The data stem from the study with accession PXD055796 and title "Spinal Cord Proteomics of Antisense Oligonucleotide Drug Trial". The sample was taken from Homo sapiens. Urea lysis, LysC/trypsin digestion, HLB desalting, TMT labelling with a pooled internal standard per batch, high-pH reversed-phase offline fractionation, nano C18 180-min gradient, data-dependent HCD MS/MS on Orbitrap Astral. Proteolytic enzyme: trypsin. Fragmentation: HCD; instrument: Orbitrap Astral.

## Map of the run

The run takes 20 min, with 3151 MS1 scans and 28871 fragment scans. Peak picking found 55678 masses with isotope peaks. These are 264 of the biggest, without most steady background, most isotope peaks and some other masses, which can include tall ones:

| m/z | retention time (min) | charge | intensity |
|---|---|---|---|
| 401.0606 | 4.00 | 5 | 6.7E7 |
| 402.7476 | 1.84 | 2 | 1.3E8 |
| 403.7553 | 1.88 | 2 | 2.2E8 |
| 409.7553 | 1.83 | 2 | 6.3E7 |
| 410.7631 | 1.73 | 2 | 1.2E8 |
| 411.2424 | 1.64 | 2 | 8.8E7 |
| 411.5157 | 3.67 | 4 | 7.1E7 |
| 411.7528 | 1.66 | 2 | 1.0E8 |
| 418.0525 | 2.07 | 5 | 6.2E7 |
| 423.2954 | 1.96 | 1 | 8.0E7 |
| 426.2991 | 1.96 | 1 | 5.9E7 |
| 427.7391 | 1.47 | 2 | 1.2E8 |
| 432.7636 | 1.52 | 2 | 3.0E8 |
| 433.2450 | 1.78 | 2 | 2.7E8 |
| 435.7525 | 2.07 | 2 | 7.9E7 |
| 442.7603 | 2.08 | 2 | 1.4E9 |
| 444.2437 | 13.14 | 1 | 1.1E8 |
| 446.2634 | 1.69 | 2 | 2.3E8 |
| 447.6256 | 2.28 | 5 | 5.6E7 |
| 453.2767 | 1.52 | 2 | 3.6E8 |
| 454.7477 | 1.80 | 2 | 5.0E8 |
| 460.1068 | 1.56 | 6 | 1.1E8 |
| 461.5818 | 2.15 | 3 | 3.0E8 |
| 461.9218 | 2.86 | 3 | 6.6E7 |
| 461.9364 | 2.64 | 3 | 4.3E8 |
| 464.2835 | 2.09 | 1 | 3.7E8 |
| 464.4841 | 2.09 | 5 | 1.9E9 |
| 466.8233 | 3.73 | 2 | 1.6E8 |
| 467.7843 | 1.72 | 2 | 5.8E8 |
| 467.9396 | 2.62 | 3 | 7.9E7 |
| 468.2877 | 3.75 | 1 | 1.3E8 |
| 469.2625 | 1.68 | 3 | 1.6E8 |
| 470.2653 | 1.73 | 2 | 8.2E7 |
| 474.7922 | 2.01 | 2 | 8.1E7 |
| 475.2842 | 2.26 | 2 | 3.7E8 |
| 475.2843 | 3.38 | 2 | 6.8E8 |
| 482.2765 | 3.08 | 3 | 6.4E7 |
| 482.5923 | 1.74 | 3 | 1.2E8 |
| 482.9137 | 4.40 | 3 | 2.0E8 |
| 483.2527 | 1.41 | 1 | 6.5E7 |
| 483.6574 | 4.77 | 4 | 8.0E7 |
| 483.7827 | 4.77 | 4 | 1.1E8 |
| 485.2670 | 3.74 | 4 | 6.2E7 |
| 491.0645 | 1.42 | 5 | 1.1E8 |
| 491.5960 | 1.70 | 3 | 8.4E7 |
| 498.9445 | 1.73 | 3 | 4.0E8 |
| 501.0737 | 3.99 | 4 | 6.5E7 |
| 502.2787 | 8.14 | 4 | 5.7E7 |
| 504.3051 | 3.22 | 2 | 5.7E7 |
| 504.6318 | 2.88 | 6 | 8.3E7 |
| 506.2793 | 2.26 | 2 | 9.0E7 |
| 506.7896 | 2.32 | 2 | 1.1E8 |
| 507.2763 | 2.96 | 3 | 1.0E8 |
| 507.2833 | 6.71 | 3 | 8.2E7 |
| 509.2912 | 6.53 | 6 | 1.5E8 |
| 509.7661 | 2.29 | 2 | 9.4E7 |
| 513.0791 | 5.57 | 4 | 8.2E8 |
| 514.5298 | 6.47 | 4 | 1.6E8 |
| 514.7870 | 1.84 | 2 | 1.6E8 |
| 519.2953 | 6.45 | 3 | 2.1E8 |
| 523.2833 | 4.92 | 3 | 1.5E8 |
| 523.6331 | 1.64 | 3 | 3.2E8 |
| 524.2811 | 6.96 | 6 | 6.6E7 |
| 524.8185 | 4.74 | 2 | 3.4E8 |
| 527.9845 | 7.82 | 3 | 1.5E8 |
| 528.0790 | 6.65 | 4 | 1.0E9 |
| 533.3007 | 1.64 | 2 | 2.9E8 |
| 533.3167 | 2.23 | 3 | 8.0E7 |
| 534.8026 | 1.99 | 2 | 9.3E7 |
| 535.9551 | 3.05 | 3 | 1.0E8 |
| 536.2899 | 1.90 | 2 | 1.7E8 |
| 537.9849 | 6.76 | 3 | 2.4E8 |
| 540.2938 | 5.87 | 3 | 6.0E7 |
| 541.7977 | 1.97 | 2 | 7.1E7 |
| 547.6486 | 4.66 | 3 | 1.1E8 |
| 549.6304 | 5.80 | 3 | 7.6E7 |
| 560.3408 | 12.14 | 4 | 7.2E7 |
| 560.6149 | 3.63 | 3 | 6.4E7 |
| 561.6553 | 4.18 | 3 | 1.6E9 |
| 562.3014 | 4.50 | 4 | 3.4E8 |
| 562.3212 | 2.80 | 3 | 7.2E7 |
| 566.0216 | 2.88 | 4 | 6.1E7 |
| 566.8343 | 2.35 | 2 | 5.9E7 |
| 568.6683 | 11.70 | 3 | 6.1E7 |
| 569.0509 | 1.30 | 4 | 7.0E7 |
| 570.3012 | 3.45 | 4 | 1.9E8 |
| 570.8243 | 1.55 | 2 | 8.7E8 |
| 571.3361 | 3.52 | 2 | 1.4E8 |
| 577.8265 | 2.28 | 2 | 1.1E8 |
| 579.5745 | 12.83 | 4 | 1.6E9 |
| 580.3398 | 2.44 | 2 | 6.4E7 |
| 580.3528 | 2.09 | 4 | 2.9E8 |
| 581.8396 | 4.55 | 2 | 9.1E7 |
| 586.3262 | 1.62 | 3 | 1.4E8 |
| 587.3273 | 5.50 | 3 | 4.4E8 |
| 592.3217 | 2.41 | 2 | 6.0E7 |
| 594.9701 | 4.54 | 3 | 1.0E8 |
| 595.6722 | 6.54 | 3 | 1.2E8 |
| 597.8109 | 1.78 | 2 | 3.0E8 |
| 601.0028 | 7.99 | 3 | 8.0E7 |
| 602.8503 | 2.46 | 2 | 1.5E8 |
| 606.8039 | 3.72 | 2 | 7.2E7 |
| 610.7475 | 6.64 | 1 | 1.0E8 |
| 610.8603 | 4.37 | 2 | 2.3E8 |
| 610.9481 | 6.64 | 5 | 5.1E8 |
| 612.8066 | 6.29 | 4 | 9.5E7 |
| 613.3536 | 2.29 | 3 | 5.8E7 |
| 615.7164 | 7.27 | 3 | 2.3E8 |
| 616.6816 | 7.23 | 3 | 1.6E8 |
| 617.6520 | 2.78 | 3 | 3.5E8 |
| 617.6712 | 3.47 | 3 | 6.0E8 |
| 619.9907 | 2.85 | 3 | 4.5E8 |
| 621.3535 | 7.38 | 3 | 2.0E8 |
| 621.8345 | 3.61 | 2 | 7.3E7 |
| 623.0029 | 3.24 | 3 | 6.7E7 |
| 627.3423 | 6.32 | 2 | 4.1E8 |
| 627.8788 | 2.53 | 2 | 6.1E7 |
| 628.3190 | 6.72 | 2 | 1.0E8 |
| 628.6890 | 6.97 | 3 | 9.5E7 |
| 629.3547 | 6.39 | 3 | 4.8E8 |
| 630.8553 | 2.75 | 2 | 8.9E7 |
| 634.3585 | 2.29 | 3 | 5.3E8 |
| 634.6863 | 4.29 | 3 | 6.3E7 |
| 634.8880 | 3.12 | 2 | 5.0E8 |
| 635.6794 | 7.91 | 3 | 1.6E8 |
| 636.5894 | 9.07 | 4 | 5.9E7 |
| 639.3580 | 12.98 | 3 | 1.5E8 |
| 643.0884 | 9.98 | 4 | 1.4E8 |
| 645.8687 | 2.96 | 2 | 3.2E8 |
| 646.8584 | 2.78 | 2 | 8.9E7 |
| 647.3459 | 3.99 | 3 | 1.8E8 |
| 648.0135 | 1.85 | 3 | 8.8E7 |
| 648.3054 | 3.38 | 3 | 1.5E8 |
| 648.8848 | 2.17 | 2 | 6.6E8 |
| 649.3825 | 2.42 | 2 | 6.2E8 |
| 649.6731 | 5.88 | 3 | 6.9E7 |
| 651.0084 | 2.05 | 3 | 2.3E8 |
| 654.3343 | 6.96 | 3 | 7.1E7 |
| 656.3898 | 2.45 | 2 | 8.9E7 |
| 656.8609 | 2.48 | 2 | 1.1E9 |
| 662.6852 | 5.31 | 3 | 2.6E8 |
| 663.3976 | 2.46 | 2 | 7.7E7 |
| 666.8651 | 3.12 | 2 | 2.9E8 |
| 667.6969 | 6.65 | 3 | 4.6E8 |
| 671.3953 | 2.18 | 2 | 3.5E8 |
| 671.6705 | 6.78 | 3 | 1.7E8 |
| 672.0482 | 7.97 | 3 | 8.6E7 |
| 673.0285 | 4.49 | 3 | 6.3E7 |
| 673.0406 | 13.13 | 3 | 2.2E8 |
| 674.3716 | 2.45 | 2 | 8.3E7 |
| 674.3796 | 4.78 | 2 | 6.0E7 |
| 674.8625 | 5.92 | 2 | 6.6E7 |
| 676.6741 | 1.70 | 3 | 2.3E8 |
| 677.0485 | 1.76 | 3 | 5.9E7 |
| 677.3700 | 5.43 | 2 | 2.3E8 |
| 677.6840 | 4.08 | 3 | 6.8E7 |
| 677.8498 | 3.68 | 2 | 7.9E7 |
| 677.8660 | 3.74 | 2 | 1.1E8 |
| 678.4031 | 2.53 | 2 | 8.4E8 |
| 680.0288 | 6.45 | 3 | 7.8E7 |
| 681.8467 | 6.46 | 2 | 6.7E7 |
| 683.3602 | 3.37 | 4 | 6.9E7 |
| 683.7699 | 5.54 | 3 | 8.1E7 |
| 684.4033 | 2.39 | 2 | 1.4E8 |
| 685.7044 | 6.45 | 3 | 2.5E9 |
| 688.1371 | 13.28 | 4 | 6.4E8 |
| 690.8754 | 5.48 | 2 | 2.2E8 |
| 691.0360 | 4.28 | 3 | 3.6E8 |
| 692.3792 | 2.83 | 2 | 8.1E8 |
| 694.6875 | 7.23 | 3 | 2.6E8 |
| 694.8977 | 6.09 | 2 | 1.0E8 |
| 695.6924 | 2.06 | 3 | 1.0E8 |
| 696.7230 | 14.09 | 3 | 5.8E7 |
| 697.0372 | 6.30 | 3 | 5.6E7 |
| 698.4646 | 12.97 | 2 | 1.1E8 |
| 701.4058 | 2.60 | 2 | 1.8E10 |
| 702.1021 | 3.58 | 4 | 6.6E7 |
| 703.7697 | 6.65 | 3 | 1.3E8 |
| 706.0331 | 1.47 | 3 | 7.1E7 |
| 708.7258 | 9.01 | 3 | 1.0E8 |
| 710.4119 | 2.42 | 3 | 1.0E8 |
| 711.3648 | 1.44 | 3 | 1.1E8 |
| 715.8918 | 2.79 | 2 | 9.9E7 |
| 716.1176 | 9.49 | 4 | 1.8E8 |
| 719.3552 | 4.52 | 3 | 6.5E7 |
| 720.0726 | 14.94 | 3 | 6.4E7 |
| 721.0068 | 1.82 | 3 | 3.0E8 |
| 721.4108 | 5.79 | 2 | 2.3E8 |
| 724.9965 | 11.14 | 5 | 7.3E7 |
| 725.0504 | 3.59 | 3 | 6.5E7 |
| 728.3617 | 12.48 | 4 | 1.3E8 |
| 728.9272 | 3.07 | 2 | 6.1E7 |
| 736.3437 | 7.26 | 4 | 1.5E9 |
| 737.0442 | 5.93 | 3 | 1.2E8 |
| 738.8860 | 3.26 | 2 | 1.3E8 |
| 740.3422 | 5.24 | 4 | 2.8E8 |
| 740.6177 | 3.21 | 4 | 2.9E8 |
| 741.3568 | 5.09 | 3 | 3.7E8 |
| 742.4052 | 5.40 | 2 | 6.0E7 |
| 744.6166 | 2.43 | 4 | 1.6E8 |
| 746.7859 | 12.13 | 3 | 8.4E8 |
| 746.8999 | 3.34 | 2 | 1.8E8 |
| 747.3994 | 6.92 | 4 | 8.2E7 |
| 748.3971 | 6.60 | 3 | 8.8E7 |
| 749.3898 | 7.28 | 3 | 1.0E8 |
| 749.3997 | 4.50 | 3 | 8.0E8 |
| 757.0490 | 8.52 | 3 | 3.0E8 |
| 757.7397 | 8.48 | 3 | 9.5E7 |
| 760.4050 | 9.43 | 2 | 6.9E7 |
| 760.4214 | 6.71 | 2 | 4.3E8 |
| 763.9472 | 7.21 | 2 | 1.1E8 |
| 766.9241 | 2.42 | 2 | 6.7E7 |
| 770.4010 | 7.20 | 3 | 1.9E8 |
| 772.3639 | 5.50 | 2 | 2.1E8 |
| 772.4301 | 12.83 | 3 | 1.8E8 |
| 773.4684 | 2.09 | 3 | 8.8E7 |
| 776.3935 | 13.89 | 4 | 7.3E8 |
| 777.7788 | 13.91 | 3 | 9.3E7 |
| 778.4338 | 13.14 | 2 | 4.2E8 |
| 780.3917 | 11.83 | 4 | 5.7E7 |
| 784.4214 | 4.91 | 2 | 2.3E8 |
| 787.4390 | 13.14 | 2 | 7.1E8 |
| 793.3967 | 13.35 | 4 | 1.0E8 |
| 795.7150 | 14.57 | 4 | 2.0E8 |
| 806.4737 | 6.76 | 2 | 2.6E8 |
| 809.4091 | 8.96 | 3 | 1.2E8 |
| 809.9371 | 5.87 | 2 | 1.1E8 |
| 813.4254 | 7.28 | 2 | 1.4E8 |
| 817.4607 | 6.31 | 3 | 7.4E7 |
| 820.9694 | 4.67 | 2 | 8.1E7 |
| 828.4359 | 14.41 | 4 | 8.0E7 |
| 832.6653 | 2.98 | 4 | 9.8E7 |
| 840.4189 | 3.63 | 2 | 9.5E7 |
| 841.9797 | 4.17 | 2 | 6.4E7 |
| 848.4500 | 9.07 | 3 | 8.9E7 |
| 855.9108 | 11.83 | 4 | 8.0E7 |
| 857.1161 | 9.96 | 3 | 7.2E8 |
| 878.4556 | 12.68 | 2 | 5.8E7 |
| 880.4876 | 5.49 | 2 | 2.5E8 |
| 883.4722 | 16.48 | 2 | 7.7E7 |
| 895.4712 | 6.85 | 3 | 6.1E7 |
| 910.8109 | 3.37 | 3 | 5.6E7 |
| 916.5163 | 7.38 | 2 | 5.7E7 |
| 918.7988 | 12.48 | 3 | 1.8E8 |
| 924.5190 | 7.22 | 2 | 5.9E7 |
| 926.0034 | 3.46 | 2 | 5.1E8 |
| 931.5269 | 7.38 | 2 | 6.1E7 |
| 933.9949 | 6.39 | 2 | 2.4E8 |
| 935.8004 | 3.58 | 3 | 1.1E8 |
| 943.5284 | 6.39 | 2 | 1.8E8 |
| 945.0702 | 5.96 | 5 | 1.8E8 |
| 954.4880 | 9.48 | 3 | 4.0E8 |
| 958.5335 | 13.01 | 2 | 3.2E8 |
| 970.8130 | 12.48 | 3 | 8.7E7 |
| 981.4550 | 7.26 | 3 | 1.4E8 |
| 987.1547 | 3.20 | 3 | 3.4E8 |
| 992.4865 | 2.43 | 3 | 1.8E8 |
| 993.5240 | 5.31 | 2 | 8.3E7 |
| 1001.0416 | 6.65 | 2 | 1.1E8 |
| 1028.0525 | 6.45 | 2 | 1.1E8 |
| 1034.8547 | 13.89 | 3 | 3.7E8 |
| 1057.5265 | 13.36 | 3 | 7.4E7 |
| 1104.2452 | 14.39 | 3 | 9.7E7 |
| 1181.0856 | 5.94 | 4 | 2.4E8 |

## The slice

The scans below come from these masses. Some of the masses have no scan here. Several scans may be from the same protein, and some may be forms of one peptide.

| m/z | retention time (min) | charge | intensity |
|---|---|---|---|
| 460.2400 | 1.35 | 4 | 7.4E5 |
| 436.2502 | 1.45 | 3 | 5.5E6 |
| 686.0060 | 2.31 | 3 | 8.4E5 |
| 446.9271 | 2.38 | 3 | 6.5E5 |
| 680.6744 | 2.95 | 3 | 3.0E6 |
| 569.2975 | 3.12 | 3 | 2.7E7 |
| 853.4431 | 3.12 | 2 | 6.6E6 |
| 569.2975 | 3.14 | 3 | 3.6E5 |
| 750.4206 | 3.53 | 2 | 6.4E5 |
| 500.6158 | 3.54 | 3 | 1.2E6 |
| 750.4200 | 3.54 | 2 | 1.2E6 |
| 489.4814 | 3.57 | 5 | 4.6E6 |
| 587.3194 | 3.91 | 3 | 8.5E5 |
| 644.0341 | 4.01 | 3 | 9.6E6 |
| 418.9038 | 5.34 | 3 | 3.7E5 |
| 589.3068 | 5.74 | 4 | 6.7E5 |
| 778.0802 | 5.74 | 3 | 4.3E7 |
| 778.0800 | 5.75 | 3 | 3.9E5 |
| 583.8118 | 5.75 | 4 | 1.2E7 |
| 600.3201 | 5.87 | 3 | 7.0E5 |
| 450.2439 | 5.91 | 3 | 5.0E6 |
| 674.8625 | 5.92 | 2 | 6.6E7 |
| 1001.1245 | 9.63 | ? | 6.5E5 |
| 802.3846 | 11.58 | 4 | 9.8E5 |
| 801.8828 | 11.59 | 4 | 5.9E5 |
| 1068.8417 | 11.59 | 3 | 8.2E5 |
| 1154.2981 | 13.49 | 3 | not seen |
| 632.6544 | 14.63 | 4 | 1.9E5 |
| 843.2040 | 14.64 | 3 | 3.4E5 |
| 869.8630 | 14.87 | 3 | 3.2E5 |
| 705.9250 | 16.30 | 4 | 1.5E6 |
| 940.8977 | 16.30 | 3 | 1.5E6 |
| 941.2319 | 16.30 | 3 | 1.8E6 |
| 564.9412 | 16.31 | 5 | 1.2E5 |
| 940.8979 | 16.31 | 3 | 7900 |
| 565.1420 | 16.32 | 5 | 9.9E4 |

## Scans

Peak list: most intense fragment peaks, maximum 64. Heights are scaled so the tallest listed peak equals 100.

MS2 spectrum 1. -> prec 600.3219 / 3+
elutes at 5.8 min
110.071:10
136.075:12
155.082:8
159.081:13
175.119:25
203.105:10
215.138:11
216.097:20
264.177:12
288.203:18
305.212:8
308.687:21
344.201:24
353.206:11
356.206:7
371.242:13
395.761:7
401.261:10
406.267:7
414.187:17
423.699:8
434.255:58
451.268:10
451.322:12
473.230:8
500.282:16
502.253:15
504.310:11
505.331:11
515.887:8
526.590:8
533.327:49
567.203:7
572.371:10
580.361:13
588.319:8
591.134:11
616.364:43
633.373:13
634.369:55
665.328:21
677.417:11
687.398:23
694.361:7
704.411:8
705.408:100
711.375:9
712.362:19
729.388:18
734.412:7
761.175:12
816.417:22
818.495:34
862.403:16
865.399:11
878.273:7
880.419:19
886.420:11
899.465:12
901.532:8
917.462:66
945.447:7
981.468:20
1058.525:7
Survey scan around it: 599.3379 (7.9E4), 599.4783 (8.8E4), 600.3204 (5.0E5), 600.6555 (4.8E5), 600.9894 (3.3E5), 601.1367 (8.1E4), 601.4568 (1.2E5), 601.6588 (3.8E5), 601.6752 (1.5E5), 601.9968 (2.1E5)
Leading candidate: [TMTpro]-EVTALTSQTEM[Oxidation]LR (near certain, 99%)
Protein: CAP-Gly domain-containing linker protein 2 (CLIP2, Q9UDT6)
Assignments:
175.119  y1
288.203  y2
665.328  y5
880.419  y7
981.468  y8
434.255  b1
533.327  b2
634.369  b3
705.408  b4
818.495  b5
371.242  y3-CH4SO
500.282  y4-CH4SO
729.388  y6-CH4SO
816.417  y7-CH4SO
862.403  y7-H2O
616.364  b3-H2O
687.398  b4-H2O
901.532  b6-H2O
406.267  a1
505.331  a2
677.417  a4
215.138  internal LT
216.097  internal SQ
305.212  whole tag

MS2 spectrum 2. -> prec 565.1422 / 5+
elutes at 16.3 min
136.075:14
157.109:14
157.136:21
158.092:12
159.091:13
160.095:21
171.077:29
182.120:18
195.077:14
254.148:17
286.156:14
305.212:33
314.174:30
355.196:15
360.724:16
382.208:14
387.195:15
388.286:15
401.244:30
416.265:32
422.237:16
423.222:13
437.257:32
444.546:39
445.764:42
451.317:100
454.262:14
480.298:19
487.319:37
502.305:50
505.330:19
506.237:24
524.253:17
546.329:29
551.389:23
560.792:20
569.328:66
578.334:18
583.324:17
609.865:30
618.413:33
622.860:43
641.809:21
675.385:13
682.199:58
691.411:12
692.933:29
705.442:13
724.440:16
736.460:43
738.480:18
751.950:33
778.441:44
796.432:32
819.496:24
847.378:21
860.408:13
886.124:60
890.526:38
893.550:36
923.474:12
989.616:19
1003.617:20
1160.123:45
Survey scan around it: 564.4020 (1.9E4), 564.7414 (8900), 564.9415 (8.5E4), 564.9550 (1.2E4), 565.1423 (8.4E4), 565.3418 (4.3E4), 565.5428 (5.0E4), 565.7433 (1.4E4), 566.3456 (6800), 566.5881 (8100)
Leading candidate: [TMTpro]-LSLSNAISTALPLTQ[Deamidated]LRWVK[TMTpro] picked at isotope +1 (likely, 70%); [TMTpro]-LSLSNAISTALPLTQLRWVK[TMTpro] picked at isotope +2 (long shot, 5%)
Protein: Cytoplasmic dynein 1 heavy chain 1 (DYNC1H1, Q14204), if the peptide is right
Assignments under the best match:
451.317  y1
736.460  y3
505.330  b2
618.413  b3
705.442  b4
819.496  b5
890.526  b6
1003.617  b7
609.865  y7-NH3++
487.319  b2-H2O
159.091  imm. W
305.212  whole tag

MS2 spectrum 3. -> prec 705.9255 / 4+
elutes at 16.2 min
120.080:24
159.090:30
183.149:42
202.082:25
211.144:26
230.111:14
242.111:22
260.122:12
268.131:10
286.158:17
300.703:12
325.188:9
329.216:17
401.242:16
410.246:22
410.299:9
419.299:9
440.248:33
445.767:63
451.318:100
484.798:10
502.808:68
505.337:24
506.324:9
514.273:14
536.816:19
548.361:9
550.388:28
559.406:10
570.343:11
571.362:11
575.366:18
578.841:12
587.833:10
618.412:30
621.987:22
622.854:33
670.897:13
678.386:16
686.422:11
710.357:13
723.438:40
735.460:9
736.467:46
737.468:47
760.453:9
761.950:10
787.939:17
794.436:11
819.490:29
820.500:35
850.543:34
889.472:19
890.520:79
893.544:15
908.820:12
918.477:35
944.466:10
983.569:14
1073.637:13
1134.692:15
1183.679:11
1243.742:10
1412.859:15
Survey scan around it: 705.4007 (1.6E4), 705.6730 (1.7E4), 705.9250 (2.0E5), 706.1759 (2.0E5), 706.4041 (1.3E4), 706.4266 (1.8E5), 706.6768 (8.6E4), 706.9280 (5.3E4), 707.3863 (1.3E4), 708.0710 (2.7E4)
Leading candidate: [TMTpro]-LSLSNAISTALPLTQLR[Deamidated]WVK[TMTpro] (very likely, 85%)
Protein: Cytoplasmic dynein 1 heavy chain 1 (DYNC1H1, Q14204)
Assignments:
451.318  y1
550.388  y2
736.467  y3
893.544  y4
1134.692  y6
723.438  y9++
505.337  b2
618.412  b3
819.490  b5
890.520  b6
242.111  internal STA-H2O
260.122  internal STA
440.248  internal PLTQ
159.090  imm. W

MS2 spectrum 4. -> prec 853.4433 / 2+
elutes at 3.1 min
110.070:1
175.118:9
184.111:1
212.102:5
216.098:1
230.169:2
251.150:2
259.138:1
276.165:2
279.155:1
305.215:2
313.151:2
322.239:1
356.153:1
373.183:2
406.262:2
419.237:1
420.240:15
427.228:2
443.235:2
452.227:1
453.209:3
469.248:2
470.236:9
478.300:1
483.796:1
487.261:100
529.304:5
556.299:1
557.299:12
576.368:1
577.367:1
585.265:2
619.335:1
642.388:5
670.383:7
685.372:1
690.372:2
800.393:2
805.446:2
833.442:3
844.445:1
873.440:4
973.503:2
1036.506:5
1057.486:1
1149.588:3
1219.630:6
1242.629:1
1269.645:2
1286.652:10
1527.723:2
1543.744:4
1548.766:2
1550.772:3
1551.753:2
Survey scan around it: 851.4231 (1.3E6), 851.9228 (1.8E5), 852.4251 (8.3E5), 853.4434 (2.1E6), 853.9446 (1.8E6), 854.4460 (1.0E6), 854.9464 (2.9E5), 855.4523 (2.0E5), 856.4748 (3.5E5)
Leading candidate: [TMTpro]-DHLYGTLDPNTR (near certain, 99%)
Protein: Cytoplasmic dynein 1 heavy chain 1 (DYNC1H1, Q14204)
Assignments:
175.118  y1
276.165  y2
487.261  y4
873.440  y8
1036.506  y9
1149.588  y10
1286.652  y11
420.240  b1
557.299  b2
670.383  b3
833.442  b4
1219.630  b8
259.138  y2-NH3
373.183  y3-NH3
469.248  y4-H2O
470.236  y4-NH3
585.265  y5-NH3
973.503  b6-H2O
529.304  a2
642.388  a3
805.446  a4
844.445  p-H2O++
212.102  internal PN
216.098  internal NT
251.150  internal HL
313.151  internal PNT
110.070  imm. H
305.215  whole tag

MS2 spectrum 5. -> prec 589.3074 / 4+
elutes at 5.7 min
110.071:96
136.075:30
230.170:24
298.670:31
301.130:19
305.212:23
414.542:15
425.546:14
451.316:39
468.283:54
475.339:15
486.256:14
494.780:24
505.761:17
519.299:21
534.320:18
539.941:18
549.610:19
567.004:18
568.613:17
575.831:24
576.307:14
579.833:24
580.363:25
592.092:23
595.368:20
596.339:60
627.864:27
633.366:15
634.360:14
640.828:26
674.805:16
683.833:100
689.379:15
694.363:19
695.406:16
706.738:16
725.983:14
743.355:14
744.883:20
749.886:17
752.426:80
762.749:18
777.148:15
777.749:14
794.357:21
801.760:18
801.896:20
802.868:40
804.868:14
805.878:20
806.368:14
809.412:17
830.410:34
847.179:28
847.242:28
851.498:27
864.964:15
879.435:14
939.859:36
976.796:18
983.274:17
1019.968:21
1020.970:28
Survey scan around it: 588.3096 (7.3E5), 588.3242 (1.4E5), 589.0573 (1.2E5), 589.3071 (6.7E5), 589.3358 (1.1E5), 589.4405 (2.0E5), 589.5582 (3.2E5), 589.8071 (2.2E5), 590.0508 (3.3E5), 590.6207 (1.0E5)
Leading candidate: [TMTpro]-YQVGVHYELTEEEK[TMTpro] plus a sodium ion in place of a proton (+21.982 Da), site not determined (very likely, 90%)
Protein: Cytoplasmic dynein 1 heavy chain 1 (DYNC1H1, Q14204)
Assignments:
451.316  y1
580.363  y2
683.833  y8++
801.896  y10++
830.410  y11++
468.283  b1
596.339  b2
695.406  b3
752.426  b4
851.498  b5
494.780  b6++
576.307  b7++
640.828  b8++
743.355  y9-H2O++
879.435  b12-NH3++
301.130  internal HY
110.071  imm. H
136.075  imm. Y
305.212  whole tag

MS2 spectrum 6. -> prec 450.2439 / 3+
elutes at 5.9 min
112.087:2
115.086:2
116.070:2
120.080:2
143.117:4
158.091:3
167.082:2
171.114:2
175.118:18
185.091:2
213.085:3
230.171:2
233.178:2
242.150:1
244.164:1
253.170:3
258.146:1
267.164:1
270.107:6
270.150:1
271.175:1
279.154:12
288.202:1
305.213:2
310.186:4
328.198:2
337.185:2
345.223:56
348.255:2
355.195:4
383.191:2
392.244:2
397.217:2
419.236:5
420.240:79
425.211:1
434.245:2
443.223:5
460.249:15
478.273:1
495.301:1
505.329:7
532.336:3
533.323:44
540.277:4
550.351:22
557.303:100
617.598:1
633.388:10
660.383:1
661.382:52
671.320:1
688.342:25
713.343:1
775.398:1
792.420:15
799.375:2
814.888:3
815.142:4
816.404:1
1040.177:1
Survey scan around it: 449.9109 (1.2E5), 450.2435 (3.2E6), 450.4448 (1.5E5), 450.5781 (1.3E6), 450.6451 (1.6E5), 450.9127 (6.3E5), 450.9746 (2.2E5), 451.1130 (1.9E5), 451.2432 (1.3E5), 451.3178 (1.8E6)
Leading candidate: [TMTpro]-DIQMPDGIR (near certain, 99%)
Protein: Cytoplasmic dynein 1 heavy chain 1 (DYNC1H1, Q14204)
Assignments:
175.118  y1
288.202  y2
345.223  y3
460.249  y4
557.303  y5
279.154  y5++
688.342  y6
816.404  y7
420.240  b1
533.323  b2
661.382  b3
792.420  b4
158.091  y1-NH3
271.175  y2-NH3
328.198  y3-NH3
443.223  y4-NH3
540.277  y5-NH3
270.150  y5-H2O++
671.320  y6-NH3
799.375  y7-NH3
775.398  b4-NH3
392.244  a1
505.329  a2
633.388  a3
143.117  internal GI-CO
171.114  internal GI
185.091  internal PD-CO
213.085  internal PD
242.150  internal IQ
270.107  internal PDG
383.191  internal PDGI
112.087  imm. R-NH3
305.213  whole tag

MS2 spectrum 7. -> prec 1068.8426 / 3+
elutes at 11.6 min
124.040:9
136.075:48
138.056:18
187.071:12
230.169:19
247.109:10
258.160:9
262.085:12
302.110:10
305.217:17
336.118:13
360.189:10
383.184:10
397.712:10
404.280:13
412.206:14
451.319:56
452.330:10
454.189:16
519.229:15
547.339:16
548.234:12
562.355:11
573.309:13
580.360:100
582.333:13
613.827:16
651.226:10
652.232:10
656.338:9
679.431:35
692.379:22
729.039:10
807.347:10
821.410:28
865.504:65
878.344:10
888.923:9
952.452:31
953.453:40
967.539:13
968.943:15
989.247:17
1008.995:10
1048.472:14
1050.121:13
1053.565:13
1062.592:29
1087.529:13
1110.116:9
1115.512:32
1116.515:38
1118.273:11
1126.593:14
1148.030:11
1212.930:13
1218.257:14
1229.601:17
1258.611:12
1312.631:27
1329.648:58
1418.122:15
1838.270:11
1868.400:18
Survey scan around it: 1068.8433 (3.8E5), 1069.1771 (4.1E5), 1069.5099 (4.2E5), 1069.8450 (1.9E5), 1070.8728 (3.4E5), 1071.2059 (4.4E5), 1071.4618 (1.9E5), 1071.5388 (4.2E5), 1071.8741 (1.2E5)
Leading candidate: [TMTpro]-VC[Carbamidomethyl]QEMYLTYGDGEEVGGM[Oxidation]WVEK[TMTpro] (near certain, 99%)
Protein: Cytoplasmic dynein 1 heavy chain 1 (DYNC1H1, Q14204)
Assignments:
451.319  y1
580.360  y2
679.431  y3
865.504  y4
1126.593  y7
404.280  b1
692.379  b3
821.410  b4
952.452  b5
1115.512  b6
1329.648  b8
562.355  y2-H2O
1062.592  y7-CH4SO
1312.631  b8-NH3
187.071  internal GE
262.085  internal GGM[Oxidation]
336.118  internal YGD
136.075  imm. Y
1116.515  b6 iso1

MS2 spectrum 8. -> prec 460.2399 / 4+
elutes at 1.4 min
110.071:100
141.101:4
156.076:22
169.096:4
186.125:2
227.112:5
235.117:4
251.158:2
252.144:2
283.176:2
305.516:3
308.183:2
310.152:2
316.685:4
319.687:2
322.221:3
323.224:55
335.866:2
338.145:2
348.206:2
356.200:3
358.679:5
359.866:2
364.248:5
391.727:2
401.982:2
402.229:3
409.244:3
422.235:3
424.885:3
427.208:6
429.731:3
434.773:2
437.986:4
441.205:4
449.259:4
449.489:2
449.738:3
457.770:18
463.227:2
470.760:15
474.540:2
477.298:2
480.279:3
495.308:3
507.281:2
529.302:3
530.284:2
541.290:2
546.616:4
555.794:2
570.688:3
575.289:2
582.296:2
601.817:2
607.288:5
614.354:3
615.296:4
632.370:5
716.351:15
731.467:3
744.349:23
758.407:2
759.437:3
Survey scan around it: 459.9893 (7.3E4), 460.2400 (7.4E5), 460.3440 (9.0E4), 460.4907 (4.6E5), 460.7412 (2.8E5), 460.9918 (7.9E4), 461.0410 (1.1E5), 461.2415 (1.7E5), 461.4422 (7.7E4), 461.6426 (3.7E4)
Leading candidate: unknown

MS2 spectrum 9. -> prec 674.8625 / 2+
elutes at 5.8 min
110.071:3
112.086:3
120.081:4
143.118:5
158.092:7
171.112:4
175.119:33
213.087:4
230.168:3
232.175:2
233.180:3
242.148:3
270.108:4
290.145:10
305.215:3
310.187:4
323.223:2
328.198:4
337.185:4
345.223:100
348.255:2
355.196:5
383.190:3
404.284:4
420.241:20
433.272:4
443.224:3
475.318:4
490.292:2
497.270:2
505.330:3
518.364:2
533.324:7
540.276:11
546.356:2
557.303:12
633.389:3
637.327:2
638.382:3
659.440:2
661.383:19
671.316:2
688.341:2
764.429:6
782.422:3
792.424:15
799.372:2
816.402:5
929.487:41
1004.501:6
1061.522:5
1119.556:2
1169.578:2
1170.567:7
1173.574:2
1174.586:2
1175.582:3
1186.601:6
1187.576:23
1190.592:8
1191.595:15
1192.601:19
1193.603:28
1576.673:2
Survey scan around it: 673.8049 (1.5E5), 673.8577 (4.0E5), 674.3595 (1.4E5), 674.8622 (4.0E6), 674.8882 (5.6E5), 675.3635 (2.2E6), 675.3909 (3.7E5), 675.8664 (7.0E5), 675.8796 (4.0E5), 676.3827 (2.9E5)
Same neutral mass as scan 6, in a different charge state and at about the same time. Recurring here: scan 6's b2, b3, b4, y1, y3, y5, y6 and y7.
Leading candidate: [TMTpro]-DIQMPDGIR (near certain, 99%)
Protein: Cytoplasmic dynein 1 heavy chain 1 (DYNC1H1, Q14204)
Assignments:
175.119  y1
345.223  y3
557.303  y5
688.341  y6
816.402  y7
929.487  y8
420.241  b1
533.324  b2
661.383  b3
792.424  b4
1004.501  b6
1061.522  b7
158.092  y1-NH3
328.198  y3-NH3
443.224  y4-NH3
540.276  y5-NH3
671.316  y6-NH3
799.372  y7-NH3
505.330  a2
633.389  a3
764.429  a4
143.118  internal GI-CO
171.112  internal GI
213.087  internal PD
242.148  internal IQ
270.108  internal PDG
383.190  internal PDGI
112.086  imm. R-NH3
305.215  whole tag

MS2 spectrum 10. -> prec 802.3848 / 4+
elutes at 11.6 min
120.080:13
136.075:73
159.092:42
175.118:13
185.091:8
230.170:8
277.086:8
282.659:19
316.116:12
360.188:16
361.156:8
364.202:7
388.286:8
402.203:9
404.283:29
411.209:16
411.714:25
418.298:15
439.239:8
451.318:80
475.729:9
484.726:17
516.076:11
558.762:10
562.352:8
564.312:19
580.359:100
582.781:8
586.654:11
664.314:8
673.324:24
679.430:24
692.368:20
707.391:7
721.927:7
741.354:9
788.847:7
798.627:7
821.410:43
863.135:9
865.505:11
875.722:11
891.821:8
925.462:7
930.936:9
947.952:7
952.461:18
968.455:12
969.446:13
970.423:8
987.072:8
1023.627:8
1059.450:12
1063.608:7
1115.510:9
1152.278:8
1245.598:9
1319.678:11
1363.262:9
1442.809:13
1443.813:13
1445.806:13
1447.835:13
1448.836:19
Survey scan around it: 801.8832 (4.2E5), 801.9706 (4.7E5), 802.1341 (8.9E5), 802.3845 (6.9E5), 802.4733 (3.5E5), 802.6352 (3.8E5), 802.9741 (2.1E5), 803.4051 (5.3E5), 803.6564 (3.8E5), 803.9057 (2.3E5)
Leading candidate: [TMTpro]-VC[Carbamidomethyl]QEM[Oxidation]YLTYGDGEEVGGMWVEK[TMTpro] picked at isotope +2 (likely, 75%); [TMTpro]-VC[Carbamidomethyl]QEMYLTYGDGEEVGGM[Oxidation]WVEK[TMTpro] picked at isotope +2 (long shot, 15%)
Protein: Cytoplasmic dynein 1 heavy chain 1 (DYNC1H1, Q14204)
Assignments under the best match:
451.318  y1
580.359  y2
679.430  y3
865.505  y4
404.283  b1
564.312  b2
692.368  b3
821.410  b4
562.352  y2-H2O
277.086  internal EM[Oxidation]
136.075  imm. Y
159.092  imm. W

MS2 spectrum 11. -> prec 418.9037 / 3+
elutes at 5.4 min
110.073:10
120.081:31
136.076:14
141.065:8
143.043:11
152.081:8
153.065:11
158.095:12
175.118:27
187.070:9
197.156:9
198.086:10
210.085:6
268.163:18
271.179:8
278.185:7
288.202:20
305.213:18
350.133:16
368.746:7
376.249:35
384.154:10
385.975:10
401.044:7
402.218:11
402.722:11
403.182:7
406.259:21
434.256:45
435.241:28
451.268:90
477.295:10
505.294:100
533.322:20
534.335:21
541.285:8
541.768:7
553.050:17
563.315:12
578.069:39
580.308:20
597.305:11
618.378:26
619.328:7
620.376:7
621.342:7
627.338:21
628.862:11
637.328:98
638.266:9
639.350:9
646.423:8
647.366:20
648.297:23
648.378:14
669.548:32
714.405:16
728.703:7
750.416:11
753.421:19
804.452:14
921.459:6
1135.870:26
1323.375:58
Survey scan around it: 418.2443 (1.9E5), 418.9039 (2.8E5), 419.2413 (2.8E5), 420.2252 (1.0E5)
Leading candidate: [TMTpro]-AELGEYIR (near certain, 99%)
Protein: Cytoplasmic dynein 1 heavy chain 1 (DYNC1H1, Q14204)
Assignments:
175.118  y1
288.202  y2
451.268  y3
580.308  y4
637.328  y5
750.416  y6
376.249  b1
505.294  b2
618.378  b3
804.452  b5
158.095  y1-NH3
271.179  y2-NH3
619.328  y5-H2O
477.295  a2
350.133  internal GEY
136.076  imm. Y
305.213  whole tag

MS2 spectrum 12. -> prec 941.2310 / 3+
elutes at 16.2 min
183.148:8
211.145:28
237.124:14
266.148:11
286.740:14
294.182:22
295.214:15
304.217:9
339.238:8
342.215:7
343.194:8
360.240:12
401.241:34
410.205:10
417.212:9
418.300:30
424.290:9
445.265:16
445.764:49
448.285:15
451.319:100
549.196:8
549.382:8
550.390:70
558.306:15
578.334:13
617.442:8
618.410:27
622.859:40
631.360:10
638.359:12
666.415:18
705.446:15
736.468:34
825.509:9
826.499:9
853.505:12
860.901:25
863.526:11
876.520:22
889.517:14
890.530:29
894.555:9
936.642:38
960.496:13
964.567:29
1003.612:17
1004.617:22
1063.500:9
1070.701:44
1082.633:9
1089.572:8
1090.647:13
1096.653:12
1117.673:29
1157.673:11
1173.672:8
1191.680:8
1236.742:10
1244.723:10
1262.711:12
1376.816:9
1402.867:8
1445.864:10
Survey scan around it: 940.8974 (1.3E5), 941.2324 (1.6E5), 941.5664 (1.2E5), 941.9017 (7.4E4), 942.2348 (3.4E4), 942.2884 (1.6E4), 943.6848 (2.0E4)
Leading candidate: [TMTpro]-LSLSNAISTALPLTQ[Deamidated]LRWVK[TMTpro] picked at isotope +1 (very likely, 90%)
Protein: Cytoplasmic dynein 1 heavy chain 1 (DYNC1H1, Q14204)
Assignments:
451.319  y1
550.390  y2
736.468  y3
1445.864  y9
418.300  b1
618.410  b3
705.446  b4
890.530  b6
1003.612  b7
1090.647  b8
1191.680  b9
1262.711  b10
1117.673  y6-NH3
666.415  y8-NH3++
1173.672  b9-H2O
1244.723  b10-H2O
1004.617  b7 iso1

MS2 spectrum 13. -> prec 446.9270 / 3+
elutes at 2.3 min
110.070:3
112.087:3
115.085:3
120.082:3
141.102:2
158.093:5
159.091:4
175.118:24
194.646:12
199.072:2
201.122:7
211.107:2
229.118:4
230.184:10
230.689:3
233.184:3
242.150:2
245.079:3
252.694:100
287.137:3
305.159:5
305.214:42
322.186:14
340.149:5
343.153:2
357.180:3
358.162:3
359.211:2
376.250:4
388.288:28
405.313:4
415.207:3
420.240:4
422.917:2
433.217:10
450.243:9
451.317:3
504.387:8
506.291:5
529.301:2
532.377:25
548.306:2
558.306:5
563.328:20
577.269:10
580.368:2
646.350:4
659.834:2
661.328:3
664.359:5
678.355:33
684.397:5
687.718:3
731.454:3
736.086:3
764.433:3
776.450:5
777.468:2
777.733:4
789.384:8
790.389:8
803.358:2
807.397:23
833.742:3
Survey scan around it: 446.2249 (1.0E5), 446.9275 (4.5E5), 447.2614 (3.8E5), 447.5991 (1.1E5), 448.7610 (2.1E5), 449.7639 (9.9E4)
Leading candidate: K[TMTpro]VEDLQFR (very likely, 90%); [TMTpro]-KVEDLQFR (long shot, 10%)
Protein: CAP-Gly domain-containing linker protein 2 (CLIP2, Q9UDT6) (or a close relative)
Assignments under the best match:
175.118  y1
322.186  y2
450.243  y3
563.328  y4
678.355  y5
807.397  y6
532.377  b2
776.450  b4
158.093  y1-NH3
305.159  y2-NH3
433.217  y3-NH3
661.328  y5-NH3
789.384  y6-H2O
405.313  a1
504.387  a2
340.149  internal EDL-H2O
358.162  internal EDL
112.087  imm. R-NH3
120.082  imm. F
305.214  whole tag
790.389  y6-H2O iso1

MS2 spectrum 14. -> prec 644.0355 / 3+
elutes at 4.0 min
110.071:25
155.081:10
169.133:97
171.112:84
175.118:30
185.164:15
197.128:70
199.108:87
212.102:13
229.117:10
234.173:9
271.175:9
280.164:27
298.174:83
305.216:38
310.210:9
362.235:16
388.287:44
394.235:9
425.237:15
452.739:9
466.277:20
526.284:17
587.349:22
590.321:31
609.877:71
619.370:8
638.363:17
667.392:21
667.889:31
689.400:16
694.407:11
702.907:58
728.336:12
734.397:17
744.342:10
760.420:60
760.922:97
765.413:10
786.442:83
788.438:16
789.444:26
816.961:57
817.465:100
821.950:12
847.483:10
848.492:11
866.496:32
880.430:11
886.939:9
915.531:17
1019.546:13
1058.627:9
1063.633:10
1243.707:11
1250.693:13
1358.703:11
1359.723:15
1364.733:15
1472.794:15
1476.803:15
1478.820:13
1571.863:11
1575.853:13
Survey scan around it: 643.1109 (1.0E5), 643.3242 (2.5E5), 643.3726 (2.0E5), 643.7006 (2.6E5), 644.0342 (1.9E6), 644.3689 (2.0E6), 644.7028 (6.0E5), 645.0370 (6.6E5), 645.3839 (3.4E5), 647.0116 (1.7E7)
Leading candidate: TPVIDADK[TMTpro]PVSSQLR (near certain, 99%)
Protein: Cytoplasmic dynein 1 heavy chain 1 (DYNC1H1, Q14204)
Assignments:
175.118  y1
590.321  y5
786.442  y7
609.877  y8++
667.392  y9++
702.907  y10++
760.420  y11++
816.961  y12++
866.496  y13++
199.108  b2
298.174  b3
526.284  b5
821.950  b13++
271.175  y2-NH3
280.164  b3-H2O
171.112  a2
638.363  p-NH3+++
169.133  internal PV-CO
197.128  internal PV
229.117  internal ID
310.210  internal PVI
425.237  internal PVID
619.370  internal ADK[TMTpro]
734.397  internal DADK[TMTpro]
667.889  y9++ iso1
760.922  y11++ iso1
817.465  y12++ iso1

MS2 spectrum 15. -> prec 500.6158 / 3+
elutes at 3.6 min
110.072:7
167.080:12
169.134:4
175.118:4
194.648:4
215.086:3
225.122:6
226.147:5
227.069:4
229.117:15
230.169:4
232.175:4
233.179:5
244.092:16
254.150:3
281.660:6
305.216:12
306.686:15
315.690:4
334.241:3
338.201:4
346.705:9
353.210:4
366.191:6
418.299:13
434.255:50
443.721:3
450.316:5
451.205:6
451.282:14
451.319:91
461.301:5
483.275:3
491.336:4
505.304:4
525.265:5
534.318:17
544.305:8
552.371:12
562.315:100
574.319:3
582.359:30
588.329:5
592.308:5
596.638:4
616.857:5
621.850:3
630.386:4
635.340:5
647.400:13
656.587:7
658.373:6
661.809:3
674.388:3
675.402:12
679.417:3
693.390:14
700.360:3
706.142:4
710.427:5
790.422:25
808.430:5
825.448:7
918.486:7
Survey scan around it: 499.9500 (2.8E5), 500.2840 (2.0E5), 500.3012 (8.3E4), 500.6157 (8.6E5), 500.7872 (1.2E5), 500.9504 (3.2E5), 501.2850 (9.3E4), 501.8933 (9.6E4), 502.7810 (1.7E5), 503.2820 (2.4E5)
Leading candidate: [TMTpro]-EQIDQMK[TMTpro] (near certain, 99%)
Protein: Cytoplasmic dynein 1 heavy chain 1 (DYNC1H1, Q14204)
Assignments:
451.319  y1
582.359  y2
710.427  y3
825.448  y4
434.255  b1
562.315  b2
675.402  b3
790.422  b4
918.486  b5
693.390  y3-NH3
808.430  y4-NH3
544.305  b2-H2O
658.373  b3-NH3
534.318  a2
647.400  a3
229.117  internal ID
244.092  internal DQ
305.216  whole tag

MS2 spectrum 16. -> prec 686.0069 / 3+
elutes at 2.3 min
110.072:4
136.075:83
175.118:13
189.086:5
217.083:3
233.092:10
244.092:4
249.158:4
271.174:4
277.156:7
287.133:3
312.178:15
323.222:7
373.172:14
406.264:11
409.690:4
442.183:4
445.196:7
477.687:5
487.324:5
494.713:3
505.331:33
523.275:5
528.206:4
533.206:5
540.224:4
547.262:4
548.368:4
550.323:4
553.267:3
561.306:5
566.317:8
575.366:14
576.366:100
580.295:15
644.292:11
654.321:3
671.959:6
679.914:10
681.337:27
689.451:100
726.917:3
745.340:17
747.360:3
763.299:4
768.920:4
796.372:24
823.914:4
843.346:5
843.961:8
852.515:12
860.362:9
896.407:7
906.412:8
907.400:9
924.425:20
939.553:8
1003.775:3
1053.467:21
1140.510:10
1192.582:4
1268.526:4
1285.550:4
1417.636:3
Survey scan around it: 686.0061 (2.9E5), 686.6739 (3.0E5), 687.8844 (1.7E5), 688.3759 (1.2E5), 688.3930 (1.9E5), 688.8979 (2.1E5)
Leading candidate: [TMTpro]-TVAIYSEQDTGQM[Oxidation]HR (near certain, 99%)
Protein: Pyruvate carboxylase, mitochondrial (PC, P11498)
Assignments:
175.118  y1
312.178  y2
644.292  y5
745.340  y6
373.172  y6++
860.362  y7
494.713  y8++
406.264  b1
505.331  b2
576.366  b3
689.451  b4
852.515  b5
939.553  b6
442.183  y3-NH3
523.275  y4-CH4SO
580.295  y5-CH4SO
681.337  y6-CH4SO
796.372  y7-CH4SO
843.346  y7-NH3
924.425  y8-CH4SO
1053.467  y9-CH4SO
487.324  b2-H2O
548.368  a3
189.086  internal SE-CO
217.083  internal SE
244.092  internal QD
249.158  internal IY-CO
277.156  internal IY
287.133  internal TGQ
110.072  imm. H
136.075  imm. Y

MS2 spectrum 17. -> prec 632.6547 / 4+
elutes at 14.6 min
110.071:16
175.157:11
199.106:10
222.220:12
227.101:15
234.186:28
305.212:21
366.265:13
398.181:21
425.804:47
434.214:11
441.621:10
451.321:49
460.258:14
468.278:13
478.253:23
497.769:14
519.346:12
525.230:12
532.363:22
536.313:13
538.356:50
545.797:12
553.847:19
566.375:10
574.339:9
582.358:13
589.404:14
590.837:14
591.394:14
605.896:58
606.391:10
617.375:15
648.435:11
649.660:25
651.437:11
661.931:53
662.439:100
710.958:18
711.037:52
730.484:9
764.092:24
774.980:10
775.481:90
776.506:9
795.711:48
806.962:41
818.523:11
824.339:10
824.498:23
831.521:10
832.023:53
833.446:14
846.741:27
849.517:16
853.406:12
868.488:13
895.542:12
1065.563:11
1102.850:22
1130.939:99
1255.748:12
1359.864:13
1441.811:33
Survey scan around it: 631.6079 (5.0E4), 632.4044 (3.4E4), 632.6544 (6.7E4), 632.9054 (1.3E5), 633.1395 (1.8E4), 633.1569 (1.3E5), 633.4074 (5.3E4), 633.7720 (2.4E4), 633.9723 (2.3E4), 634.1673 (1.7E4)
Leading candidate: [TMTpro]-LK[TMTpro]VNFLPEIITLSK[TMTpro] (near certain, 99%)
Protein: Cytoplasmic dynein 1 heavy chain 1 (DYNC1H1, Q14204)
Assignments:
451.321  y1
538.356  y2
651.437  y3
425.804  b2++
532.363  b4++
605.896  b5++
662.439  b6++
710.958  b7++
775.481  b8++
832.023  b9++
305.212  whole tag

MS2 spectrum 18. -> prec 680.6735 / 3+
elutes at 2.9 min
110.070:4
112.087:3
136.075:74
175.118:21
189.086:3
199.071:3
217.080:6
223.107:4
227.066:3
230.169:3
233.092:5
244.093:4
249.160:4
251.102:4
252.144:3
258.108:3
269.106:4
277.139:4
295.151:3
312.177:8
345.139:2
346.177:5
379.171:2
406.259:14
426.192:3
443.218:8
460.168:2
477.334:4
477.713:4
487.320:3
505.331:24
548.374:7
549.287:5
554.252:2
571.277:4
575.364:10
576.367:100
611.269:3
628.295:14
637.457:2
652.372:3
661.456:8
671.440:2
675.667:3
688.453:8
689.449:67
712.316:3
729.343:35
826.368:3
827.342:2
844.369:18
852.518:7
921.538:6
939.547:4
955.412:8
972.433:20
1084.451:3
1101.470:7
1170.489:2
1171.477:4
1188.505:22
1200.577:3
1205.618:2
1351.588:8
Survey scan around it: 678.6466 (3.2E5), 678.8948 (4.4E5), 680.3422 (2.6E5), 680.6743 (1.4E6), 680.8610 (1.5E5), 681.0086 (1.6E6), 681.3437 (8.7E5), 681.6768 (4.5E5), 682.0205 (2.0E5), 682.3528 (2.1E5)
Relative to scan 16, the neutral mass is about 16.00 Da lighter. The peaks in common include scan 16's b1, b2, b3, b4, b5, b6, y1 and y2. Shifted by that mass: that scan's y5 to 628.295, y6 to 729.343, y7 to 844.369.
Leading candidate: [TMTpro]-TVAIYSEQDTGQMHR (near certain, 99%)
Protein: Pyruvate carboxylase, mitochondrial (PC, P11498)
Assignments:
175.118  y1
312.177  y2
443.218  y3
571.277  y4
628.295  y5
729.343  y6
844.369  y7
972.433  y8
1101.470  y9
1188.505  y10
1351.588  y11
406.259  b1
505.331  b2
576.367  b3
689.449  b4
852.518  b5
939.547  b6
295.151  y2-NH3
426.192  y3-NH3
554.252  y4-NH3
611.269  y5-NH3
712.316  y6-NH3
826.368  y7-H2O
827.342  y7-NH3
955.412  y8-NH3
477.713  y8-H2O++
1084.451  y9-NH3
1170.489  y10-H2O
1171.477  y10-NH3
487.320  b2-H2O
671.440  b4-H2O
921.538  b6-H2O
477.334  a2
548.374  a3
661.456  a4
189.086  internal SE-CO
199.071  internal SE-H2O
217.080  internal SE
223.107  internal YS-CO
233.092  internal YS-H2O
244.093  internal QD
251.102  internal YS
258.108  internal EQ
269.106  internal MH
345.139  internal SEQ
460.168  internal SEQD
110.070  imm. H
112.087  imm. R-NH3
136.075  imm. Y

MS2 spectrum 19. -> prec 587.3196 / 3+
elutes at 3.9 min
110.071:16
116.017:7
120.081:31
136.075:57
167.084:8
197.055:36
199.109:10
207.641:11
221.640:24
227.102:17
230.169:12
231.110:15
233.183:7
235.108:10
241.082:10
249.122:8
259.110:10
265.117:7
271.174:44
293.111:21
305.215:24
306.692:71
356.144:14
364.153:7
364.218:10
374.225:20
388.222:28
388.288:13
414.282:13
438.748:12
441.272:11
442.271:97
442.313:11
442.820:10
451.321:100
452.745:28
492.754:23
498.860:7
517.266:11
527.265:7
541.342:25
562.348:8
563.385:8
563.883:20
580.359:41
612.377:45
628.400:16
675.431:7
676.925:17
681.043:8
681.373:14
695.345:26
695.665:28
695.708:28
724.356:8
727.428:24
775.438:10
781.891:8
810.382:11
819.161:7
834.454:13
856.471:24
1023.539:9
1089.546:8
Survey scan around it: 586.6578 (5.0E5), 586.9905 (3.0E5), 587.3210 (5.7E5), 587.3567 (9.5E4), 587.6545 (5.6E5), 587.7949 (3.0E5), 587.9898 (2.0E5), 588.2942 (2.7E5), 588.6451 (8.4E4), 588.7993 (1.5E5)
Leading candidate: [TMTpro]-HVAYEEFEK[TMTpro] (near certain, 99%)
Protein: Cytoplasmic dynein 1 heavy chain 1 (DYNC1H1, Q14204)
Assignments:
451.321  y1
580.359  y2
727.428  y3
364.218  y3++
856.471  y4
442.271  b1
221.640  b1++
541.342  b2
271.174  b2++
612.377  b3
306.692  b3++
775.438  b4
388.222  b4++
452.745  b5++
517.266  b6++
562.348  y2-H2O
235.108  internal AY
265.117  internal YE-CO
293.111  internal YE
110.071  imm. H
120.081  imm. F
136.075  imm. Y
305.215  whole tag

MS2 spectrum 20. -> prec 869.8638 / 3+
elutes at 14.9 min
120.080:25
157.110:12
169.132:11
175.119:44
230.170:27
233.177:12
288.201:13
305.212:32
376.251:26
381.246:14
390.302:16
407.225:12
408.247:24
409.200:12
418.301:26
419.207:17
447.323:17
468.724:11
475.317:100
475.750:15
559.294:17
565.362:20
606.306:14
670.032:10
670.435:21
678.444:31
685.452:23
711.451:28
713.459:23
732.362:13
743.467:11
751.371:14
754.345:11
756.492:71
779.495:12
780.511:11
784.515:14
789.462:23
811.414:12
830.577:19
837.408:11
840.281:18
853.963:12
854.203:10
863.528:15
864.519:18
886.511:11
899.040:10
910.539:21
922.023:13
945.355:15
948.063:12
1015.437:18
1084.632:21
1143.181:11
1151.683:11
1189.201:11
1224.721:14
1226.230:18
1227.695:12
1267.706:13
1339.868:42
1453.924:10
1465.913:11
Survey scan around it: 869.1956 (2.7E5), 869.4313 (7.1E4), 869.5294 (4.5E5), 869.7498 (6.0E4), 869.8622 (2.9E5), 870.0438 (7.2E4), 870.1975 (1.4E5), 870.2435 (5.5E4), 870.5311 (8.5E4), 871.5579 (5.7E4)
Leading candidate: [TMTpro]-LFLTMEINPK[TMTpro]VPVNLLR picked at isotope +2 (near certain, 99%)
Protein: Cytoplasmic dynein 1 heavy chain 1 (DYNC1H1, Q14204)
Assignments:
175.119  y1
288.201  y2
711.451  y6
1339.868  y9
670.435  y9++
1453.924  y10
418.301  b1
565.362  b2
678.444  b3
779.495  b4
910.539  b5
948.063  b11++
157.110  y1-H2O
390.302  a1
863.528  p-NH3+++
743.467  internal NPK[TMTpro]V
120.080  imm. F
305.212  whole tag

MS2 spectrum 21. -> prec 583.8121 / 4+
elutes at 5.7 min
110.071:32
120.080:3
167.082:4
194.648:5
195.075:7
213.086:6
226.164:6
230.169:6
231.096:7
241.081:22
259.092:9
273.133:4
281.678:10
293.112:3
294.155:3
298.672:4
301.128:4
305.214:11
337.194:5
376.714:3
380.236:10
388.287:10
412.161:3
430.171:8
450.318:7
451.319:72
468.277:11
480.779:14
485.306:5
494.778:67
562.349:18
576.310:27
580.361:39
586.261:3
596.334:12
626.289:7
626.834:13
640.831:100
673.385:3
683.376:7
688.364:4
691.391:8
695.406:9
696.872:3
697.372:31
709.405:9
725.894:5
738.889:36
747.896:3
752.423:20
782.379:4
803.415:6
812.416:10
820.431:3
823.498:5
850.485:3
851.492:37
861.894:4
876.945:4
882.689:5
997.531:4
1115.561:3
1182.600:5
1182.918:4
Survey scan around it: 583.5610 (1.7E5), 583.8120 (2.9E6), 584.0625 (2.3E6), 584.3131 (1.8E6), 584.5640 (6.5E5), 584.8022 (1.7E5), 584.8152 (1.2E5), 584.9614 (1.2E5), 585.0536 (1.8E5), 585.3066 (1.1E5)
Compared with scan 5, this peptide measures about 21.98 Da lighter. Recurring here: scan 5's b3, b4, b5, b6++, b7++, b8++, y1 and y2.
Leading candidate: [TMTpro]-YQVGVHYELTEEEK[TMTpro] (near certain, 99%)
Protein: Cytoplasmic dynein 1 heavy chain 1 (DYNC1H1, Q14204)
Assignments:
451.319  y1
226.164  y1++
580.361  y2
709.405  y3
468.277  b1
596.334  b2
695.406  b3
752.423  b4
851.492  b5
494.778  b6++
576.310  b7++
640.831  b8++
697.372  b9++
747.896  b10++
812.416  b11++
876.945  b12++
562.349  y2-H2O
281.678  y2-H2O++
691.391  y3-H2O
820.431  y4-H2O
688.364  b9-H2O++
738.889  b10-H2O++
803.415  b11-H2O++
823.498  a5
213.086  internal TE-H2O
231.096  internal TE
241.081  internal EE-H2O
259.092  internal EE
273.133  internal HY-CO
293.112  internal YE
294.155  internal GVH
301.128  internal HY
412.161  internal HYE-H2O
430.171  internal HYE
110.071  imm. H
305.214  whole tag

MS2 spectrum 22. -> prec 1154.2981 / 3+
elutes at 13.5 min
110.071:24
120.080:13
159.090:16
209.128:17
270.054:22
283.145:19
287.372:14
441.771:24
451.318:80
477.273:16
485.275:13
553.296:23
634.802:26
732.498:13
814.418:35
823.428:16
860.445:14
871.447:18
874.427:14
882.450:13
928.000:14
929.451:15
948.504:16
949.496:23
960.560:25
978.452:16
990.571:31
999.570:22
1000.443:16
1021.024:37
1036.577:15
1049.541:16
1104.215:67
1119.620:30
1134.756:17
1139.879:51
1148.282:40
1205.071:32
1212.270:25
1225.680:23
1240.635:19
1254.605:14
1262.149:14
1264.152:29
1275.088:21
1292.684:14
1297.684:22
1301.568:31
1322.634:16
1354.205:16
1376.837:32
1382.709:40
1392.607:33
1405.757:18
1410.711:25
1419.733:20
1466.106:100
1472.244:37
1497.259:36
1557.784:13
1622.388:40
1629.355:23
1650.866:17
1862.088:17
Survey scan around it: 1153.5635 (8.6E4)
Leading candidate: [TMTpro]-GDLETQTQLEHARIGELEQSLLLEK[TMTpro] picked at isotope +2 (long shot, 30%); [TMTpro]-GDLETQTQLEHARIGELEQ[Deamidated]SLLLEK[TMTpro] picked at isotope +1 (long shot, 10%); [TMTpro]-GDLETQTQ[Deamidated]LEHARIGELEQSLLLEK[TMTpro] picked at isotope +1 (long shot, 5%)
Protein: CAP-Gly domain-containing linker protein 2 (CLIP2, Q9UDT6), if the peptide is right
Assignments under the best match:
451.318  y1
1376.837  y9
948.504  b6
1049.541  b7
1419.733  b10
814.418  b12++
1262.149  b20-NH3++
110.071  imm. H

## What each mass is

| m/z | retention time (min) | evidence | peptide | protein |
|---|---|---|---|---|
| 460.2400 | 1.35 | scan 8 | unknown | - |
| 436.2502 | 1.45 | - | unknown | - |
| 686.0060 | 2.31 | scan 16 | [TMTpro]-TVAIYSEQDTGQM[Oxidation]HR | PC |
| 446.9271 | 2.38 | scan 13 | K[TMTpro]VEDLQFR (site uncertain) | CLIP2 (or a close relative) |
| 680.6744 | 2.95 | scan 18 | [TMTpro]-TVAIYSEQDTGQMHR | PC |
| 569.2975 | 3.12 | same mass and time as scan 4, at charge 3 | [TMTpro]-DHLYGTLDPNTR | DYNC1H1 |
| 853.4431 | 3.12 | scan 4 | [TMTpro]-DHLYGTLDPNTR | DYNC1H1 |
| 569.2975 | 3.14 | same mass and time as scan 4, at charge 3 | [TMTpro]-DHLYGTLDPNTR | DYNC1H1 |
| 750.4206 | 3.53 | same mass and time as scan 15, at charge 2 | [TMTpro]-EQIDQMK[TMTpro] | DYNC1H1 |
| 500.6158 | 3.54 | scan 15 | [TMTpro]-EQIDQMK[TMTpro] | DYNC1H1 |
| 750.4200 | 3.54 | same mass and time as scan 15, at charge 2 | [TMTpro]-EQIDQMK[TMTpro] | DYNC1H1 |
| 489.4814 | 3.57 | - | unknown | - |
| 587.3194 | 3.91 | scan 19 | [TMTpro]-HVAYEEFEK[TMTpro] | DYNC1H1 |
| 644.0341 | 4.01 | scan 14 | TPVIDADK[TMTpro]PVSSQLR | DYNC1H1 |
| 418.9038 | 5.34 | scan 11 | [TMTpro]-AELGEYIR | DYNC1H1 |
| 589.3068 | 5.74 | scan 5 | [TMTpro]-YQVGVHYELTEEEK[TMTpro] and a sodium ion in place of a proton (+21.982 Da), position not fixed by the fragments | DYNC1H1 |
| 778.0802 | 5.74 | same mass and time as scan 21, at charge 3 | [TMTpro]-YQVGVHYELTEEEK[TMTpro] | DYNC1H1 |
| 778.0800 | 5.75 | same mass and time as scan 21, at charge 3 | [TMTpro]-YQVGVHYELTEEEK[TMTpro] | DYNC1H1 |
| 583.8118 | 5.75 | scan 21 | [TMTpro]-YQVGVHYELTEEEK[TMTpro] | DYNC1H1 |
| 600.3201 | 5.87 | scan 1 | [TMTpro]-EVTALTSQTEM[Oxidation]LR | CLIP2 |
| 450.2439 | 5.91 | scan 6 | [TMTpro]-DIQMPDGIR | DYNC1H1 |
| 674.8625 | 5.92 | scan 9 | [TMTpro]-DIQMPDGIR | DYNC1H1 |
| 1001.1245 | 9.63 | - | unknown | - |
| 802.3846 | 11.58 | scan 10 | [TMTpro]-VC[Carbamidomethyl]QEM[Oxidation]YLTYGDGEEVGGMWVEK[TMTpro] picked at isotope +2 (site uncertain) | DYNC1H1 |
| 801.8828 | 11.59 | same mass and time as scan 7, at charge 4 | [TMTpro]-VC[Carbamidomethyl]QEMYLTYGDGEEVGGM[Oxidation]WVEK[TMTpro] | DYNC1H1 |
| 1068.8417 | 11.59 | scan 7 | [TMTpro]-VC[Carbamidomethyl]QEMYLTYGDGEEVGGM[Oxidation]WVEK[TMTpro] | DYNC1H1 |
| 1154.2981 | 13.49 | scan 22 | [TMTpro]-GDLETQTQLEHARIGELEQSLLLEK[TMTpro] picked at isotope +2 (only a guess) | CLIP2, if the peptide is right |
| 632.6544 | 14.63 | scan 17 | [TMTpro]-LK[TMTpro]VNFLPEIITLSK[TMTpro] | DYNC1H1 |
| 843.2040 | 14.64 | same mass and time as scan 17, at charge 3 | [TMTpro]-LK[TMTpro]VNFLPEIITLSK[TMTpro] | DYNC1H1 |
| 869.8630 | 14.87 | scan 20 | [TMTpro]-LFLTMEINPK[TMTpro]VPVNLLR picked at isotope +2 | DYNC1H1 |
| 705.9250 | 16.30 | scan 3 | [TMTpro]-LSLSNAISTALPLTQLR[Deamidated]WVK[TMTpro] | DYNC1H1 |
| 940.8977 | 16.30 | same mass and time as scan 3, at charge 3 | [TMTpro]-LSLSNAISTALPLTQLR[Deamidated]WVK[TMTpro] | DYNC1H1 |
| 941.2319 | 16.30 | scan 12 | [TMTpro]-LSLSNAISTALPLTQ[Deamidated]LRWVK[TMTpro] picked at isotope +1 | DYNC1H1 |
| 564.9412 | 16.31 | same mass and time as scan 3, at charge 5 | [TMTpro]-LSLSNAISTALPLTQLR[Deamidated]WVK[TMTpro] | DYNC1H1 |
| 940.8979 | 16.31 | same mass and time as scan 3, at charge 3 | [TMTpro]-LSLSNAISTALPLTQLR[Deamidated]WVK[TMTpro] | DYNC1H1 |
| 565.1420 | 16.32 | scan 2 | [TMTpro]-LSLSNAISTALPLTQ[Deamidated]LRWVK[TMTpro] picked at isotope +1 (uncertain) | DYNC1H1, if the peptide is right |

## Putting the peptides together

- Scans 1 and 13: 2 peptides of CAP-Gly domain-containing linker protein 2 (CLIP2, Q9UDT6). These scans cover residues 441-448 and 838-850 of its 1046 residues. 1 of the peptides could also come from a close relative. Scan 22 may belong here too.
- Scans 3, 4, 5, 6, 7, 9, 10, 11, 12, 14, 15, 17, 19, 20 and 21: 11 peptides of Cytoplasmic dynein 1 heavy chain 1 (DYNC1H1, Q14204). These scans cover residues 122-136, 403-411, 735-748, 1004-1017, 1341-1347, 2185-2206, 2262-2273, 2512-2519, 4124-4140, 4293-4301 and 4575-4594 of its 4646 residues. Scan 2 may belong here too.